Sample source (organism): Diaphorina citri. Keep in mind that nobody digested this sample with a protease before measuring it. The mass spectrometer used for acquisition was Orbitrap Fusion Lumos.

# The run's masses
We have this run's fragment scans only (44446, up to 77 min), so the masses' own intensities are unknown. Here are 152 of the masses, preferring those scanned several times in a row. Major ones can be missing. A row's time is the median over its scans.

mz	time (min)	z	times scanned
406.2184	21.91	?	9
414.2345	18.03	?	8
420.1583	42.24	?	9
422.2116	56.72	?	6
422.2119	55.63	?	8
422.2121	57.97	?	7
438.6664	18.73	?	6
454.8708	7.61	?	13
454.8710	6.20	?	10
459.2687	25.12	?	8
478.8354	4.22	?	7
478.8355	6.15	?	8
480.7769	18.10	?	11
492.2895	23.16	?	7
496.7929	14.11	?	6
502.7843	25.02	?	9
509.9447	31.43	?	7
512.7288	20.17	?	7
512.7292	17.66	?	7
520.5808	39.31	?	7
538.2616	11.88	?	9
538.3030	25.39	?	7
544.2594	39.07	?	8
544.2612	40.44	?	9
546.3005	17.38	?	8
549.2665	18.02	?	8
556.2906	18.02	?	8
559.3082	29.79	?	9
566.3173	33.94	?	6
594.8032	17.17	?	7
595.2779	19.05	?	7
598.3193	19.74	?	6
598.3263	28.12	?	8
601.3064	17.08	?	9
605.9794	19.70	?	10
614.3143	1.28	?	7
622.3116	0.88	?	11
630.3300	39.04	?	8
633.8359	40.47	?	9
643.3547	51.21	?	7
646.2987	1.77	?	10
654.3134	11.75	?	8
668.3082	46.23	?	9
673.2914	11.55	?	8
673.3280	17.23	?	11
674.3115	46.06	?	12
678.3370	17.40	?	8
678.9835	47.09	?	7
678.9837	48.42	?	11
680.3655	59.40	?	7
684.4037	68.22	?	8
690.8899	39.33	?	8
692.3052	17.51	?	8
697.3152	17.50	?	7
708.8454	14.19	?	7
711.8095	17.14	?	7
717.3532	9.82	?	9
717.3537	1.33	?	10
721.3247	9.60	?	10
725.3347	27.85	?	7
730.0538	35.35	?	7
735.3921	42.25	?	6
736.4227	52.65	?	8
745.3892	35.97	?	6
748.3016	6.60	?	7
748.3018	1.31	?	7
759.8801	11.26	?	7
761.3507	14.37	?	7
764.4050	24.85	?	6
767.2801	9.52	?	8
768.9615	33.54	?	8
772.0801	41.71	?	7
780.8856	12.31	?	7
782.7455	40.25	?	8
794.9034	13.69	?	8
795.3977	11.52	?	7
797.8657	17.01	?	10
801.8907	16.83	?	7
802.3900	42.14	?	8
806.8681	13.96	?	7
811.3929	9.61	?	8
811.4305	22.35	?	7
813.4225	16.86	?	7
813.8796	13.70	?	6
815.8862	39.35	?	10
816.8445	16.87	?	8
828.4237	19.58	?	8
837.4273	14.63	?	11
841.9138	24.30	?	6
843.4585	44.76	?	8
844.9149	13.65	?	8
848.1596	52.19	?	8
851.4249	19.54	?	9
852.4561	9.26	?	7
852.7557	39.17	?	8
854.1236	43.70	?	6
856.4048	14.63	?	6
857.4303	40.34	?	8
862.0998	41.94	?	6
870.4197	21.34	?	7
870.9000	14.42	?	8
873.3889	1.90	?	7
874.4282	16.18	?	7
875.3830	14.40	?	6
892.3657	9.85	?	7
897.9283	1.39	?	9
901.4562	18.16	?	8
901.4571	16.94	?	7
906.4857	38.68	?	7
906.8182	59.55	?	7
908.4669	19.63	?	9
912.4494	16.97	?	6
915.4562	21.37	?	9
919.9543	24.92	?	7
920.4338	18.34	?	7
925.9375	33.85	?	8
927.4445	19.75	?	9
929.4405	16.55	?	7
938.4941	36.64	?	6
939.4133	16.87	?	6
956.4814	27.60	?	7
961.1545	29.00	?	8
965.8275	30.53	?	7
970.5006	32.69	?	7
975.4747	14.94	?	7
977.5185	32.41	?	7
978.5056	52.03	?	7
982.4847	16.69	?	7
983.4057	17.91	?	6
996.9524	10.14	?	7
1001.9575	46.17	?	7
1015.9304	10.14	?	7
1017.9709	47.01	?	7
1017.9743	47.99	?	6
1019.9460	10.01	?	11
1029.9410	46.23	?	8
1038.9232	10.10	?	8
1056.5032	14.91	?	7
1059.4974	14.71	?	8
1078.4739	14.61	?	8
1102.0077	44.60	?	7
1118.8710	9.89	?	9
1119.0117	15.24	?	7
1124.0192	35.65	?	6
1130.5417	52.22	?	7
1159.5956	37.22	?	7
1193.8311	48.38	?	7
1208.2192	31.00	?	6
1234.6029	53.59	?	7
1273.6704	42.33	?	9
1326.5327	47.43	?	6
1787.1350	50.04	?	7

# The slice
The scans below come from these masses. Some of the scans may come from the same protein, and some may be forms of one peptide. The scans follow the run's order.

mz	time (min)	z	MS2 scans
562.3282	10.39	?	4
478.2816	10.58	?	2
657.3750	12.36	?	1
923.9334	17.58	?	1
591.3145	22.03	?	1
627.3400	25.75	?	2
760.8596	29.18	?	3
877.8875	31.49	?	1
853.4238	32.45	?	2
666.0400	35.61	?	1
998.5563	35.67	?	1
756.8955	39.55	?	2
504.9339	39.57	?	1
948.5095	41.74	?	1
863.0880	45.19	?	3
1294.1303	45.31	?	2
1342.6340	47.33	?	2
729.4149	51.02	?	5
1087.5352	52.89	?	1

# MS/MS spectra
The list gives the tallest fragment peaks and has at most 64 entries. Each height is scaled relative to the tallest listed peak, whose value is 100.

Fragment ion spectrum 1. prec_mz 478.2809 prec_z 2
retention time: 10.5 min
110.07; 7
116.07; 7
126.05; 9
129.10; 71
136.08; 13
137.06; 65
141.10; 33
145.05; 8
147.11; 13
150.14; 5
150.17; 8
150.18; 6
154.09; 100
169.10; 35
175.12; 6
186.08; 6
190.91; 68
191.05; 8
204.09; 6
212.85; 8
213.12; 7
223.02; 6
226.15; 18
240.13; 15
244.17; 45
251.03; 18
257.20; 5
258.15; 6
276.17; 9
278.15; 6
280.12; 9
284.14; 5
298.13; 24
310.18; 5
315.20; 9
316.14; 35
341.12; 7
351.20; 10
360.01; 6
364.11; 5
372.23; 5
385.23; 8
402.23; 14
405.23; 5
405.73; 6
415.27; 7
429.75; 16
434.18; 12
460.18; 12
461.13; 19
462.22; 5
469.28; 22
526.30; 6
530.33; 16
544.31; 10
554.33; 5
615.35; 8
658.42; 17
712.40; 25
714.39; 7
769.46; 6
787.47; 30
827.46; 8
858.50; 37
Fragment assignments: y1 147.11; y2 244.17; y3 315.20; y4 402.23; y5 530.33; y6 658.42; y7 787.47; y8 858.50; y8++ 429.75; b2 169.10; b5 554.33; b7 712.40; b8++ 405.23; y1-H2O 129.10; y2-H2O 226.15; y7-H2O 769.46; y7-H2O++ 385.23; a2 141.10; precursor-H2O++ 469.28
Proposed sequence: PAEKKSAPK
Chance of being right: 0.99

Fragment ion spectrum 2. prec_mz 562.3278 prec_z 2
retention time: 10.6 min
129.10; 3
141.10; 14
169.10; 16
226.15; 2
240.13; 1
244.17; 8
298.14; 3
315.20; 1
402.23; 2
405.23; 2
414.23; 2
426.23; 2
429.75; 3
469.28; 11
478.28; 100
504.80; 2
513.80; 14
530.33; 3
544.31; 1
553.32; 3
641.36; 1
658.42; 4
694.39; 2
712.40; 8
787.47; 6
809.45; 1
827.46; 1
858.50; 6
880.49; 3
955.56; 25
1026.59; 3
Relative to scan 1, this peptide measures about 168.09 Da heavier. Recurring here: scan 1's y2, y3, y4, y5, y6, y7, y8 and y8++. Shifted by that mass: scan 1's b7 to 880.49 (b9 here).
Fragment assignments: y2 244.17; y3 315.20; y4 402.23; y5 530.33; y6 658.42; y7 787.47; y8 858.50; y8++ 429.75; y9 955.56; y9++ 478.28; y10 1026.59; y10++ 513.80; b2 169.10; b8 809.45; b8++ 405.23; b9 880.49; y1-H2O 129.10; y2-H2O 226.15; y9-H2O++ 469.28; y10-H2O++ 504.80; a2 141.10; precursor-H2O++ 553.32; int. APA 240.13; int. PAE 298.14; int. PAEK 426.23; int. PAEKKS 641.36
Proposed sequence: PAPAEKKSAPK
Chance of being right: 0.99

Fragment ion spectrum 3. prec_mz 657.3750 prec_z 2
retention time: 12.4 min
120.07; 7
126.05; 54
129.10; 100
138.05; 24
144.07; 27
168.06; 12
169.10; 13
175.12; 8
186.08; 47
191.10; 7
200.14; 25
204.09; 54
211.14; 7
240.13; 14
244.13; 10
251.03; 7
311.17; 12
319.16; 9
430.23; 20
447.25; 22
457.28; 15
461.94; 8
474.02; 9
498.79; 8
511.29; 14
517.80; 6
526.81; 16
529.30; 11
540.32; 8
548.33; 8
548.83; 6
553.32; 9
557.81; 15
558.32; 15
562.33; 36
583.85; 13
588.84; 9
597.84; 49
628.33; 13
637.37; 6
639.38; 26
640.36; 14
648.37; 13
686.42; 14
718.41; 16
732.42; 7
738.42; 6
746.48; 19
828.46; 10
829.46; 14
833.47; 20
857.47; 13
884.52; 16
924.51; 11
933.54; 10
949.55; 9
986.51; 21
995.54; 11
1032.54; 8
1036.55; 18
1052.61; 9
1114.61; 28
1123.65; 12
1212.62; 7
Fragment assignments: y1 120.07; y2 191.10; y5 430.23; y7 628.33; y9 857.47; y10 986.51; y11 1114.61; y11++ 557.81; b2 200.14; b4 457.28; b6 686.42; b8 884.52; b10 1052.61; b10++ 526.81; b11 1123.65; b11++ 562.33; b12++ 597.84; y3-H2O 244.13; y8-H2O 738.42; b10-H2O++ 517.80; b11-H2O++ 553.32; b12-H2O++ 588.84; precursor-H2O++ 648.37; int. PAA 240.13; int. PAAA 311.17
Proposed sequence: AKKETKPTPAAAT
Chance of being right: 0.99

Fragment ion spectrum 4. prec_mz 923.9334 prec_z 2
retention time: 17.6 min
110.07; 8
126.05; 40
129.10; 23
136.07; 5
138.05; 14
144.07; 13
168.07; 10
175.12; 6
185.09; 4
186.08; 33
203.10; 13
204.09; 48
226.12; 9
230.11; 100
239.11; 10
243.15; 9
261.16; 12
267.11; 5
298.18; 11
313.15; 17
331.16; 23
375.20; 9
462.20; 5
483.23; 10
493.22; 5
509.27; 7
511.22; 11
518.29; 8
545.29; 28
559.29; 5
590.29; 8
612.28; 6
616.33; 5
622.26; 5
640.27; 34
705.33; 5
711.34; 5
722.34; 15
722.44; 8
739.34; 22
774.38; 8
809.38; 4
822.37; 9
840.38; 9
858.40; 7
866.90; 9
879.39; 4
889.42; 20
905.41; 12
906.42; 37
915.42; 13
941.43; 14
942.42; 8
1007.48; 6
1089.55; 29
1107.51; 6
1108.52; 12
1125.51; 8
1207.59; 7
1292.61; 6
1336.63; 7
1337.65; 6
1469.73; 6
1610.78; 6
Fragment assignments: y2 261.16; y3 375.20; y6 722.34; y7 809.38; y8 906.42; y9 1007.48; y10 1108.52; y11 1207.59; y12 1336.63; b5 511.22; b6 640.27; b7 739.34; b8 840.38; b9 941.43; b11 1125.51; y2-H2O 243.15; y6-NH3 705.33; y16-H2O++ 879.39; b5-H2O 493.22; b6-H2O 622.26; b8-H2O 822.37; b11-H2O 1107.51; a5 483.23; a7 711.34; precursor-NH3++ 915.42; int. PSYN 462.20; int. PSYNK 590.29; H immonium 110.07; Y immonium 136.07
Proposed sequence: ASNTHEVTTPSPSYNKN
Chance of being right: 0.99

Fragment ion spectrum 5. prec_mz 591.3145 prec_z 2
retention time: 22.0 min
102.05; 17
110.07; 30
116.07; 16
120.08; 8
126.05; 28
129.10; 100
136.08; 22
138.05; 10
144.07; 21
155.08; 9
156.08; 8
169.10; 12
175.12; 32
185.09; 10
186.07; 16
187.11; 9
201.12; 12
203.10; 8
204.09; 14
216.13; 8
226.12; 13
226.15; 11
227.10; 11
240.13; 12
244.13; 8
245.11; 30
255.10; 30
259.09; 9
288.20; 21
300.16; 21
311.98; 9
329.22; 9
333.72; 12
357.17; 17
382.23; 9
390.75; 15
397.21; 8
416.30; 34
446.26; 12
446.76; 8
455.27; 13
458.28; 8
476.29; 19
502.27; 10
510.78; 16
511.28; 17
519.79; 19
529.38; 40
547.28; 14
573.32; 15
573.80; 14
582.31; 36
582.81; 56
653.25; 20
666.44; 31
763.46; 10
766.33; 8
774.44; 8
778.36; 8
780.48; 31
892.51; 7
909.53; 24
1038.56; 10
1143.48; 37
Fragment assignments: y1 175.12; y2 288.20; y3 416.30; y4 529.38; y5 666.44; y5++ 333.72; y6 780.48; y6++ 390.75; y7 909.53; y7++ 455.27; y8 1038.56; y8++ 519.79; b1 144.07; b5 653.25; y6-NH3 763.46; y6-NH3++ 382.23; y7-H2O++ 446.26; y7-NH3++ 446.76; y8-H2O++ 510.78; b2-H2O 255.10; a1 116.07; a2 245.11; precursor-H2O++ 582.31; precursor-NH3++ 582.81; int. EE 259.09; E immonium 102.05; H immonium 110.07; y8-H2O++ M+1 511.28
Proposed sequence: [Acetyl]-TEENHLKLR
Chance of being right: 0.99

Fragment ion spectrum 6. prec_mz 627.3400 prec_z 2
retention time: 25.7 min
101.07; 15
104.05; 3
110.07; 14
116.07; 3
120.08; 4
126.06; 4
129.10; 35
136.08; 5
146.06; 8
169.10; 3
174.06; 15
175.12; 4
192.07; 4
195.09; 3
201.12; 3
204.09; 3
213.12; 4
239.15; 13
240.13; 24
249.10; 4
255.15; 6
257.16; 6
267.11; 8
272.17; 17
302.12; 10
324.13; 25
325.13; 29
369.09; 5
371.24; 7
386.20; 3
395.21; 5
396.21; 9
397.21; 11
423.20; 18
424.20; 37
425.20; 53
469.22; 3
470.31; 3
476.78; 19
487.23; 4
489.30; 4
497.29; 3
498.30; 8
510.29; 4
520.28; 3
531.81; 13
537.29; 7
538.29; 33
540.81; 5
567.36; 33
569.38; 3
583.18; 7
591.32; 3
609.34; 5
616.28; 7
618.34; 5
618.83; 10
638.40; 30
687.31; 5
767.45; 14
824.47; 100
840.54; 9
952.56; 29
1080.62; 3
Fragment assignments: y1 175.12; y2 272.17; y3 371.24; y4 470.31; y5 567.36; y6 638.40; y7 767.45; y8 824.47; y9 952.56; y9++ 476.78; y10 1080.62; y10++ 540.81; b1 174.06; b2 302.12; b4 487.23; b5 616.28; b6 687.31; y2-NH3 255.15; y10-H2O++ 531.81; b4-H2O 469.22; a1 146.06; precursor-H2O++ 618.34; precursor-NH3++ 618.83; int. AP 169.10; int. QK 257.16; int. KGEA 386.20; int. EAPV 397.21; Q immonium 101.07; M immonium 104.05
Proposed sequence: [Acetyl]-MQKGEAPVVPR
Chance of being right: 0.99

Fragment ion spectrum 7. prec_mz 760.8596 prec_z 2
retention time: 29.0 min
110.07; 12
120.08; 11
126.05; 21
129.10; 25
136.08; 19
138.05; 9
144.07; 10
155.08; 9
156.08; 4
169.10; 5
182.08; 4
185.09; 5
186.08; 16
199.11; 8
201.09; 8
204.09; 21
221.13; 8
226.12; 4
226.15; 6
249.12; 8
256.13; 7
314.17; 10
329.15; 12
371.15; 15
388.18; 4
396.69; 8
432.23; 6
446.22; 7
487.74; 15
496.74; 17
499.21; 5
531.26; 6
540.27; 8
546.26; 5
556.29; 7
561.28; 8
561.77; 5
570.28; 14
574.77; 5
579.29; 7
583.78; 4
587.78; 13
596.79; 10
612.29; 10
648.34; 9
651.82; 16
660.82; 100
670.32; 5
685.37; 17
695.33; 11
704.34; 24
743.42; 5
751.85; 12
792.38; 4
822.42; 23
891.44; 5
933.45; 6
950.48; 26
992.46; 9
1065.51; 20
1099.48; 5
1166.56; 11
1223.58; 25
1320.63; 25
Fragment assignments: y1 182.08; y2 329.15; y5 685.37; y6 822.42; y7 950.48; y8 1065.51; y9 1166.56; y9++ 583.78; y10 1223.58; y10++ 612.29; y11 1320.63; y11++ 660.82; y12++ 704.34; b2 201.09; b9 992.46; b10++ 546.26; b11++ 596.79; b12++ 670.32; y7-NH3 933.45; y9-H2O++ 574.77; y11-H2O++ 651.82; y12-H2O++ 695.33; b11-H2O++ 587.78; precursor-H2O++ 751.85; int. PG 155.08; int. SP 185.09; int. TF-CO 221.13; int. TF 249.12; int. PGT 256.13; int. PGTD 371.15; int. PGTDQ 499.21; H immonium 110.07; F immonium 120.08; Y immonium 136.08
Proposed sequence: [Acetyl]-ASPGTDQHRVTFY
Chance of being right: 0.99

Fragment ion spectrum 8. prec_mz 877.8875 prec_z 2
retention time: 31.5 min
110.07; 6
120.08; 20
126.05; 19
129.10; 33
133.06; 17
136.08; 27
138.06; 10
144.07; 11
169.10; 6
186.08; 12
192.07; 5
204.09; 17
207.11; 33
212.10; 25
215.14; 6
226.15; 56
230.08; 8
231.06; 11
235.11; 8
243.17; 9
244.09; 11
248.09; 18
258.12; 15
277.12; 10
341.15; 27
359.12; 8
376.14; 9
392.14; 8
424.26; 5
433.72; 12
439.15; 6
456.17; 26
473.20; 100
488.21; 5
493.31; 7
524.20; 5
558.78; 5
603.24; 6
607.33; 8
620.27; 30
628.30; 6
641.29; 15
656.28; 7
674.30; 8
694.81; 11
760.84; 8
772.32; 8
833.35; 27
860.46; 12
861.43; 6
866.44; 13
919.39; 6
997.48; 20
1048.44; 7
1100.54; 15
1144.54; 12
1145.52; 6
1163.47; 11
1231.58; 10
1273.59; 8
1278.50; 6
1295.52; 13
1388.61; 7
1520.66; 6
Fragment assignments: y1 133.06; y2 248.09; y4 524.20; y13 1295.52; y15 1520.66; y15++ 760.84; b2 235.11; b12 1100.54; b13 1231.58; y2-H2O 230.08; y2-NH3 231.06; y3-H2O 359.12; y13-NH3 1278.50; a2 207.11; int. PKPGI 493.31; F immonium 120.08; Y immonium 136.08
Proposed sequence: AYPKPGIGGSGDMFEDN
Chance of being right: 0.90

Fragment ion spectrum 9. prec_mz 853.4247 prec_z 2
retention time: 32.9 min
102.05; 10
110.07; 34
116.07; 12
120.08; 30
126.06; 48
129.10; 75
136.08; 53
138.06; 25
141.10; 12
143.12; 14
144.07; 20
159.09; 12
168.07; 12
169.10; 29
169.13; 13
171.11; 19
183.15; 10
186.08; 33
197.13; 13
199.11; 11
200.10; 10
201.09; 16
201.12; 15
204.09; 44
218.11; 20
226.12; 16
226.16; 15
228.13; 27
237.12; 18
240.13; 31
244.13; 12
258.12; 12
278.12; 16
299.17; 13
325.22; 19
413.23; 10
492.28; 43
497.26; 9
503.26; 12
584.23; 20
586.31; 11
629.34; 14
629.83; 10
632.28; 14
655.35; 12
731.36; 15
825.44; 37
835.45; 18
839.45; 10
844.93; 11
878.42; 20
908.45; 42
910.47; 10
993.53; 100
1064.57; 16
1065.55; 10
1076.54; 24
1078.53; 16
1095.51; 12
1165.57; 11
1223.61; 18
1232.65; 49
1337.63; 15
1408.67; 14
Fragment assignments: y4 586.31; y7 825.44; y9 993.53; y9++ 497.26; y10 1064.57; y12 1232.65; b2 258.12; E immonium 102.05; W immonium 159.09
Proposed sequence: AWSEPAAPAPAAPQWR
Chance of being right: 0.90

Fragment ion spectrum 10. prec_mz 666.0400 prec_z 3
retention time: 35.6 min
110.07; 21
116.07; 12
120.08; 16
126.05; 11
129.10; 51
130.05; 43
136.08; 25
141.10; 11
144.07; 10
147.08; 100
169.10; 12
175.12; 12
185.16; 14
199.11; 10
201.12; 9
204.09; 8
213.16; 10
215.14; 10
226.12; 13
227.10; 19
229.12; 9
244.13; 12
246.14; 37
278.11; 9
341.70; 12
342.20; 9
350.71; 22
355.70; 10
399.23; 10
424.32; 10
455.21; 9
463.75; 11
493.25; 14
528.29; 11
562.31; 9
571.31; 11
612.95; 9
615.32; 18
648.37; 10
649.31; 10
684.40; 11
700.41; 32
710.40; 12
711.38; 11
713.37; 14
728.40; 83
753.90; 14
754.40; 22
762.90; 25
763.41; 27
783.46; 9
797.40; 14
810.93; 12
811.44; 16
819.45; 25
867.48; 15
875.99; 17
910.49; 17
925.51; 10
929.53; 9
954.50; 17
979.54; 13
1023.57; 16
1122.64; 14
Fragment assignments: y1 147.08; y2 246.14; y8 929.53; b4 528.29; b5 615.32; b6 728.40; b8 954.50; b12++ 713.37; b13++ 762.90; b14++ 819.45; b15++ 875.99; b16++ 925.51; y1-NH3 130.05; y2-NH3 229.12; y3-NH3 342.20; b6-H2O 710.40; b6-NH3 711.38; b6-H2O++ 355.70; b13-H2O++ 753.90; b13-NH3++ 754.40; b14-NH3++ 810.93; b15-NH3++ 867.48; a6 700.41; int. VI-CO 185.16; int. PE-CO 199.11; int. SI 201.12; int. VI 213.16; int. PE 227.10; int. KD 244.13; b13++ M+1 763.41; b14-NH3++ M+1 811.44
Proposed sequence: QRKDSIPEIDDKVILVQ
Chance of being right: 0.99

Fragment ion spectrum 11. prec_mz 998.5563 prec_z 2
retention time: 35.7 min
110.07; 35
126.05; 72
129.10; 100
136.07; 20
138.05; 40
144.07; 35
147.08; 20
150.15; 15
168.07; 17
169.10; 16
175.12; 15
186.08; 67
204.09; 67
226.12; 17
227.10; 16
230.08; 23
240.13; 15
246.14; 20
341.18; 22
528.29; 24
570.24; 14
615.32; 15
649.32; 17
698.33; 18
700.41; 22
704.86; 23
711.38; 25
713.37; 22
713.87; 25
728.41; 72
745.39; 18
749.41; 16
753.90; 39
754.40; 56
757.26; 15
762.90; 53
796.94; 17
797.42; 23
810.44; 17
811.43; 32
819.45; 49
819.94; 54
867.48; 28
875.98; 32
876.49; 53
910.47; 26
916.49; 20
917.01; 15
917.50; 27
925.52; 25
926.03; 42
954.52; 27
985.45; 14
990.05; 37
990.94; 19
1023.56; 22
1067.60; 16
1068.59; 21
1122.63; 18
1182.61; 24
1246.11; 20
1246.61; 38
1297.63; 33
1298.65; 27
Same neutral mass as scan 10, in a different charge state and at about the same time. Recurring here: that scan's b6, b12++, b13++, b14++, b15++, b16++, y1 and y2.
Fragment assignments: y1 147.08; y2 246.14; b4 528.29; b5 615.32; b6 728.41; b9 1067.60; b10 1182.61; b11 1297.63; b11++ 649.32; b12++ 713.37; b13++ 762.90; b14++ 819.45; b15++ 875.98; b16++ 925.52; y16-NH3++ 926.03; b6-NH3 711.38; b12-NH3++ 704.86; b13-H2O++ 753.90; b13-NH3++ 754.40; b14-H2O++ 810.44; b15-NH3++ 867.48; b16-NH3++ 917.01; a6 700.41; precursor-NH3++ 990.05; int. PEIDD 570.24; int. PEIDDK 698.33; b12++ M+1 713.87; b15++ M+1 876.49
Proposed sequence: QRKDSIPEIDDKVILVQ
Chance of being right: 0.99

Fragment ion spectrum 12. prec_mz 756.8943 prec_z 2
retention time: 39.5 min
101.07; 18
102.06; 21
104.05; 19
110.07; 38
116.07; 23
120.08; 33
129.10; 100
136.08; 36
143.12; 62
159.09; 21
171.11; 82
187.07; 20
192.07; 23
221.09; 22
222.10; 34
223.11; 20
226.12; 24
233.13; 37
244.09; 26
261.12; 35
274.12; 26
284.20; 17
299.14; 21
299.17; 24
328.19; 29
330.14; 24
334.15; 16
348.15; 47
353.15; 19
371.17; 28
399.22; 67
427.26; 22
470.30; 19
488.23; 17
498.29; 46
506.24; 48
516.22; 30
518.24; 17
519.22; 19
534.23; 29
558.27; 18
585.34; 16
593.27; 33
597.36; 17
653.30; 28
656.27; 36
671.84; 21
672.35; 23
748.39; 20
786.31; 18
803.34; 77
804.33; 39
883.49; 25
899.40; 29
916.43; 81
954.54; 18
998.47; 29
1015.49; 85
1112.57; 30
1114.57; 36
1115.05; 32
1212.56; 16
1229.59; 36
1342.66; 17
Fragment assignments: y4 519.22; y6 803.34; y7 916.43; y8 1015.49; y9 1114.57; y10 1229.59; y11 1342.66; y11++ 671.84; b2 171.11; b3 284.20; b4 399.22; b5 498.29; b6 597.36; y7-NH3 899.40; y8-NH3 998.47; y10-NH3 1212.56; a2 143.12; precursor-NH3++ 748.39; int. VLD 328.19; H immonium 110.07; F immonium 120.08; y11++ M+1 672.35
Proposed sequence: AVLDVVIFHRDDN
Chance of being right: 0.99

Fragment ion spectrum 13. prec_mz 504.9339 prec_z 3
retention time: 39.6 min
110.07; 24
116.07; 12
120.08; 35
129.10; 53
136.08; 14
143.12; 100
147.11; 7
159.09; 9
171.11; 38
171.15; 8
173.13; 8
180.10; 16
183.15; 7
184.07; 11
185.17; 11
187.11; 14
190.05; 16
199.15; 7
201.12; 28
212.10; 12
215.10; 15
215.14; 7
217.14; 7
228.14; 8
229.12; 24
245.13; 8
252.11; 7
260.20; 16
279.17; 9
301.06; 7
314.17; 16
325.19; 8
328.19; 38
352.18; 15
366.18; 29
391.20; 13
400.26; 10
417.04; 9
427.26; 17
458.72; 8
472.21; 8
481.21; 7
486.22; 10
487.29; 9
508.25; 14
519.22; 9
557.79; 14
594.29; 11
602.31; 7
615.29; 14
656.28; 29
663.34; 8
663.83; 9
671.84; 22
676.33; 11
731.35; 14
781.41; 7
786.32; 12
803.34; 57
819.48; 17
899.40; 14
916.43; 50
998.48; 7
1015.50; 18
Same neutral mass as scan 12, in a different charge state and at about the same time. Shared peaks include that scan's b2, y4, y6, y7, y8 and y11++.
Fragment assignments: y4 519.22; y5 656.28; y6 803.34; y7 916.43; y7++ 458.72; y8 1015.50; y8++ 508.25; y9++ 557.79; y10++ 615.29; y11++ 671.84; b2 171.11; y6-NH3 786.32; y7-NH3 899.40; y8-NH3 998.48; y11-NH3++ 663.34; a2 143.12; int. VV-CO 171.15; int. DV-CO 187.11; int. VV 199.15; int. LD-CO 201.12; int. DV 215.10; int. LD 229.12; int. DVV 314.17; int. VLD 328.19; int. VLDV 427.26; H immonium 110.07; F immonium 120.08
Proposed sequence: AVLDVVIFHRDDN
Chance of being right: 0.99

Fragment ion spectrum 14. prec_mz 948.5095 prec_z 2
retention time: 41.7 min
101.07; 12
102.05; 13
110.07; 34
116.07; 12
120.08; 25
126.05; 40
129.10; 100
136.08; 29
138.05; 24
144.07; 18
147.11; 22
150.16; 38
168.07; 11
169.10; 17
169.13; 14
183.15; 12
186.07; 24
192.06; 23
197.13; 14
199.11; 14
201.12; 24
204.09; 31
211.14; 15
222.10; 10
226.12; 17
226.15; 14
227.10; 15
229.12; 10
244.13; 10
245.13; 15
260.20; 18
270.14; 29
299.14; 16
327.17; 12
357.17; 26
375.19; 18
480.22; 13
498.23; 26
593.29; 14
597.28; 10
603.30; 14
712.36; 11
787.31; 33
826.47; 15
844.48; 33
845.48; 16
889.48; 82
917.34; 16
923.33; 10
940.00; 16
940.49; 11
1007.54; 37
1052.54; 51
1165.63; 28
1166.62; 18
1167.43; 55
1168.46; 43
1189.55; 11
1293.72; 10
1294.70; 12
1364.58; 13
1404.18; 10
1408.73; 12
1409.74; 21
Fragment assignments: y1 147.11; y2 260.20; y8 889.48; y9 1052.54; y10 1165.63; y11 1293.72; y12 1408.73; b4 375.19; b6 603.30; b8 844.48; b9 1007.54; y1-H2O 129.10; b3-H2O 270.14; b4-H2O 357.17; b8-H2O 826.47; precursor-NH3++ 940.00; int. PNS 299.14; Y immonium 136.08
Proposed sequence: SSISLDKLYPNSSMLLK
Chance of being right: 0.99

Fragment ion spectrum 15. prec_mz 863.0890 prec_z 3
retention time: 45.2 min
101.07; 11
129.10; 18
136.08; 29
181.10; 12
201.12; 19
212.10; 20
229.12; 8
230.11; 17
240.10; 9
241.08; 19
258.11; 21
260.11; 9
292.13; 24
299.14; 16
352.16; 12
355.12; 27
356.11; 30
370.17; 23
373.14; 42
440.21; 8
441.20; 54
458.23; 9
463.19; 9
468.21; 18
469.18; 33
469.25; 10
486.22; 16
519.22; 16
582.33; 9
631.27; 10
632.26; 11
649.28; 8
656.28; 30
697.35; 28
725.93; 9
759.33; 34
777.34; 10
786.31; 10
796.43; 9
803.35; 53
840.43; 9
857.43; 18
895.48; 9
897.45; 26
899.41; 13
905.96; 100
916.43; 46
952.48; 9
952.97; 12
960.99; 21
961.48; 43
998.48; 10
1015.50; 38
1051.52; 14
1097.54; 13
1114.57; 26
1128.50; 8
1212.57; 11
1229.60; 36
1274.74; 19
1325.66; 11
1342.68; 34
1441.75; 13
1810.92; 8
Relative to scan 13, this peptide measures about 1074.47 Da heavier. Shared peaks include scan 13's y4, y5, y6, y7 and y8.
Fragment assignments: y4 519.22; y5 656.28; y6 803.35; y7 916.43; y8 1015.50; y9 1114.57; y10 1229.60; y11 1342.68; y12 1441.75; y16 1810.92; y16++ 905.96; y18++ 1051.52; b2 258.11; b3 373.14; b4 486.22; b5 649.28; b6 777.34; y6-NH3 786.31; y7-NH3 899.41; y8-NH3 998.48; y9-NH3 1097.54; y10-NH3 1212.57; y11-NH3 1325.66; y16-NH3++ 897.45; y17-H2O++ 960.99; y17-NH3++ 961.48; b2-H2O 240.10; b2-NH3 241.08; b3-H2O 355.12; b3-NH3 356.11; b4-H2O 468.21; b5-H2O 631.27; b5-NH3 632.26; b6-H2O 759.33; b10-H2O 1128.50; a1 101.07; a2 230.11; a4 458.23; int. DI-CO 201.12; int. PN 212.10; int. DI 229.12; int. YQ 292.13; int. PNS 299.14; int. PNSA 370.17; int. PNSAVL 582.33; Y immonium 136.08
Proposed sequence: QEDIYQPNSAVLDVVIFHRDDN
Chance of being right: 0.99

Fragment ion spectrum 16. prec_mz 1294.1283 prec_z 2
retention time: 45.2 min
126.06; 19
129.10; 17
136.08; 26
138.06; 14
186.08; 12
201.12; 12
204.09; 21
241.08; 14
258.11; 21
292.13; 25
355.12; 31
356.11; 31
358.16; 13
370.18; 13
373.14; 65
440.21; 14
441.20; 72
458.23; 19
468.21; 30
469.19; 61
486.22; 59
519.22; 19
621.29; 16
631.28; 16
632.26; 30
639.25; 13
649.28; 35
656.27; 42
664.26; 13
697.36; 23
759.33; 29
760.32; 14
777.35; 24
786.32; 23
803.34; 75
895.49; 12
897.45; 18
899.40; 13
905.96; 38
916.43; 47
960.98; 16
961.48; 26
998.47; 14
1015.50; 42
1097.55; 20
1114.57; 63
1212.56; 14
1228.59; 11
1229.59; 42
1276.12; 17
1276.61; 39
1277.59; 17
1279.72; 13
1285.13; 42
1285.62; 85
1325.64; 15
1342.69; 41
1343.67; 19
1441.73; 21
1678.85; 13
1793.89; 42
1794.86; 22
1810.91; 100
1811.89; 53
Same neutral mass as scan 15, in a different charge state and at about the same time. The peaks in common include scan 15's y7, y8, y9, y10, y11, y12, y16 and y16++.
Fragment assignments: y4 519.22; y5 656.27; y6 803.34; y7 916.43; y8 1015.50; y9 1114.57; y10 1229.59; y11 1342.69; y12 1441.73; y16 1810.91; y16++ 905.96; b2 258.11; b3 373.14; b4 486.22; b5 649.28; b6 777.35; y5-NH3 639.25; y6-NH3 786.32; y7-NH3 899.40; y8-NH3 998.47; y9-NH3 1097.55; y10-NH3 1212.56; y11-NH3 1325.64; y16-NH3 1793.89; y16-NH3++ 897.45; y17-H2O++ 960.98; y17-NH3++ 961.48; b2-NH3 241.08; b3-H2O 355.12; b3-NH3 356.11; b4-H2O 468.21; b5-H2O 631.28; b5-NH3 632.26; b6-H2O 759.33; b6-NH3 760.32; a4 458.23; a5 621.29; precursor-H2O++ 1285.13; precursor-NH3++ 1285.62; int. YQ 292.13; int. EDI 358.16; int. PNSA 370.18; Y immonium 136.08
Proposed sequence: QEDIYQPNSAVLDVVIFHRDDN
Chance of being right: 0.99

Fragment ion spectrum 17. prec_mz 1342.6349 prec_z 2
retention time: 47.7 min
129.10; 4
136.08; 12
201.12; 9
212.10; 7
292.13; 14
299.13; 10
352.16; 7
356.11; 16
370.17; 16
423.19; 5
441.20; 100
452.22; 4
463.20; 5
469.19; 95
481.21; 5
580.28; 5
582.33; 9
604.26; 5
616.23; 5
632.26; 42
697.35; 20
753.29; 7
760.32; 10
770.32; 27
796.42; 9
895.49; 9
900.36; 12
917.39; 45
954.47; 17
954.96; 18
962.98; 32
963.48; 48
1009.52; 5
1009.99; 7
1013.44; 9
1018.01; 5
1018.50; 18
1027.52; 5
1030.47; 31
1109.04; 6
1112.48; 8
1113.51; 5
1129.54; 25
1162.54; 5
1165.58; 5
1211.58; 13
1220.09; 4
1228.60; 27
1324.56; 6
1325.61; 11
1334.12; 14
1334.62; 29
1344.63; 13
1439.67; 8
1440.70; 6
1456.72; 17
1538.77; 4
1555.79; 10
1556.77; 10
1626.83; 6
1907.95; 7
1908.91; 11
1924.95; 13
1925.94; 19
Fragment assignments: y6 770.32; y7 917.39; y8 1030.47; y9 1129.54; y10 1228.60; y12 1456.72; y13 1555.79; y14 1626.83; y17 1924.95; y17++ 962.98; b3 356.11; b4 469.19; b5 632.26; b6 760.32; y5-NH3 616.23; y6-NH3 753.29; y7-NH3 900.36; y8-NH3 1013.44; y10-NH3 1211.58; y13-NH3 1538.77; y17-NH3++ 954.47; y18-NH3++ 1018.50; a4 441.20; a5 604.26; precursor-NH3++ 1334.12; int. PN 212.10; int. YQ 292.13; int. PNS 299.13; int. PNSA 370.17; int. PNSAVL 582.33; Y immonium 136.08; y17++ M+1 963.48; precursor-NH3++ M+1 1334.62; y17 M+1 1925.94
Proposed sequence: [Gln->pyro-Glu]-QEDIYQPNSAVLDVVIFHRDDNN
Chance of being right: 0.99

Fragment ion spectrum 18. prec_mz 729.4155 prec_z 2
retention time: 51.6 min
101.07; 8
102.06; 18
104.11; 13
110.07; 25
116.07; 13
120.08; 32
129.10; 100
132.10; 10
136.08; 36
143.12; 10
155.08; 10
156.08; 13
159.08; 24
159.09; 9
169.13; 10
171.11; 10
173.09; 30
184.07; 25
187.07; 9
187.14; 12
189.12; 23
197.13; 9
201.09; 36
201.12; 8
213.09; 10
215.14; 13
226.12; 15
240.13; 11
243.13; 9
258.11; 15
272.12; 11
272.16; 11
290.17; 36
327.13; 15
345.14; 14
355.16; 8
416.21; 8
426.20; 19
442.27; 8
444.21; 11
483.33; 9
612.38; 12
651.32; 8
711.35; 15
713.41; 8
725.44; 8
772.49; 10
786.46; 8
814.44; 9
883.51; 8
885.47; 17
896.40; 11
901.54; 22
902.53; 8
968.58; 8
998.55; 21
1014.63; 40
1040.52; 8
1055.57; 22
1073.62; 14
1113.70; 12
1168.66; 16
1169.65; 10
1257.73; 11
Fragment assignments: y1 132.10; y2 189.12; y3 290.17; y8 772.49; y9 901.54; y10 1014.63; y11 1113.70; y13 1257.73; b2 201.09; b3 258.11; b4 345.14; b5 444.21; b8 814.44; b9 885.47; b10 998.55; b11 1055.57; b12 1168.66; y2-H2O 171.11; y3-H2O 272.16; y5-H2O 442.27; b4-H2O 327.13; b5-H2O 426.20; a2 173.09; a5 416.21; int. TG 159.08; int. EG 187.07; int. LT-CO 187.14; int. LT-H2O 197.13; int. LT 215.14; int. LE 243.13; E immonium 102.06
Proposed sequence: AEGSVLEKALGLTGL
Chance of being right: 0.99

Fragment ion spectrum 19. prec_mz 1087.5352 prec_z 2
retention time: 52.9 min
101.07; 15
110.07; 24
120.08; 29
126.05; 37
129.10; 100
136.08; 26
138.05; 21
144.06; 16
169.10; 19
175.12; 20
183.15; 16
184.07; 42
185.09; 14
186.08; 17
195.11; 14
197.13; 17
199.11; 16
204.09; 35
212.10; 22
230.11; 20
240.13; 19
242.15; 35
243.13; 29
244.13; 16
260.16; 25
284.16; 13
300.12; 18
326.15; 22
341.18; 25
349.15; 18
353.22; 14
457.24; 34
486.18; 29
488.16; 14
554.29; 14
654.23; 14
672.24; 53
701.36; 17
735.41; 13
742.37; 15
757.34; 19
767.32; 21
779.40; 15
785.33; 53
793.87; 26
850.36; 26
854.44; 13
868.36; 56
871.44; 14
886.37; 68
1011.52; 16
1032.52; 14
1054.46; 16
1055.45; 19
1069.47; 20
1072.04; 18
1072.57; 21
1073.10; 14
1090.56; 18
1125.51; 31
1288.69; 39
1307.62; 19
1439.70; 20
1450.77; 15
Fragment assignments: y2 260.16; y7 735.41; y13 1288.69; b2 185.09; b3 300.12; b5 486.18; b7 672.24; b8 785.33; b9 886.37; b11 1054.46; b12 1125.51; y2-H2O 242.15; y2-NH3 243.13; y5-H2O 457.24; b7-H2O 654.23; b8-H2O 767.32; b9-H2O 868.36; b14-H2O 1307.62; a8 757.34; int. PAA 240.13; int. TPAA 341.18; int. SNF 349.15; int. PAAL 353.22; int. PAALSN 554.29; Q immonium 101.07; F immonium 120.08
Proposed sequence: PSDGEGELTPAALSNFLGGTQL
Chance of being right: 0.90

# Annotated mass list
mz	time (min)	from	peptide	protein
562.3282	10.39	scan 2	PAPAEKKSAPK	Uncharacterized protein LOC103516824 (A0A1S3DFM8)
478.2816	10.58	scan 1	PAEKKSAPK	Uncharacterized protein LOC103516824 (A0A1S3DFM8)
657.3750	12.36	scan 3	AKKETKPTPAAAT	Uncharacterized protein LOC103516824 (A0A1S3DFM8)
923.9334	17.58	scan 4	ASNTHEVTTPSPSYNKN	Protein lingerer-like (A0A1S3DJZ2)
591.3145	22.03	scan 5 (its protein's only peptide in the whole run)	[Acetyl]-TEENHLKLR	Diacylglycerol O-acyltransferase 1-like (A0A3Q0J428) (rests on one peptide)
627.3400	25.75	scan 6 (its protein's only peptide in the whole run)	[Acetyl]-MQKGEAPVVPR	Lipoma-preferred partner homolog (A0A3Q0JIW9) (rests on one peptide)
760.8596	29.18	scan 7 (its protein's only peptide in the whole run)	[Acetyl]-ASPGTDQHRVTFY	Protein YIPF (A0A1S3DW81) (rests on one peptide)
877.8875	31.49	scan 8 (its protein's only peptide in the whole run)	AYPKPGIGGSGDMFEDN	Transcription elongation regulator 1 (A0A3Q0IUW2) (rests on one peptide)
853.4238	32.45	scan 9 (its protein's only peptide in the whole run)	AWSEPAAPAPAAPQWR	Uncharacterized protein LOC103506099 (A0A3Q0ILF9) (rests on one peptide)
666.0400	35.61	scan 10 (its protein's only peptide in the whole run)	QRKDSIPEIDDKVILVQ	Collagen alpha-5(IV) chain-like (A0A3Q0J9W2) (rests on one peptide)
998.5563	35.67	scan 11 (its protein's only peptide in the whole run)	QRKDSIPEIDDKVILVQ	Collagen alpha-5(IV) chain-like (A0A3Q0J9W2) (rests on one peptide)
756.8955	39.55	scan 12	AVLDVVIFHRDDN	Allergen Cr-PI (A0A1S4EI64)
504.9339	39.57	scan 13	AVLDVVIFHRDDN	Allergen Cr-PI (A0A1S4EI64)
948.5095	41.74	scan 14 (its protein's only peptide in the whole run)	SSISLDKLYPNSSMLLK	Large ribosomal subunit protein mL62 (A0A1S4ES33) (rests on one peptide)
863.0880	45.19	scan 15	QEDIYQPNSAVLDVVIFHRDDN	Allergen Cr-PI (A0A1S4EI64)
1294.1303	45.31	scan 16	QEDIYQPNSAVLDVVIFHRDDN	Allergen Cr-PI (A0A1S4EI64)
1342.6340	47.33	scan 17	[Gln->pyro-Glu]-QEDIYQPNSAVLDVVIFHRDDNN	Allergen Cr-PI (A0A1S4EI64)
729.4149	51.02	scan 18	AEGSVLEKALGLTGL	Keratin-associated protein 5-3-like (A0A1S3DA26) (or a close relative)
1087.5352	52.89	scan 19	PSDGEGELTPAALSNFLGGTQL	Keratin-associated protein 5-3-like (A0A1S3DA26) (or a close relative)

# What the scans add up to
- Scans 1, 2 and 3: 3 peptides of Uncharacterized protein LOC103516824 (LOC103516824, A0A1S3DFM8). These scans cover residues 2-12 and 34-46 of its 65 residues.
- Scans 12, 13, 15, 16 and 17: 3 peptides of Allergen Cr-PI (LOC103514781, A0A1S4EI64). These scans cover residues 992-1014 of its 1078 residues.
- Scans 18 and 19: 2 peptides of Keratin-associated protein 5-3-like (LOC103514453, A0A1S3DA26). These scans cover residues 70-91 and 119-133 of its 179 residues.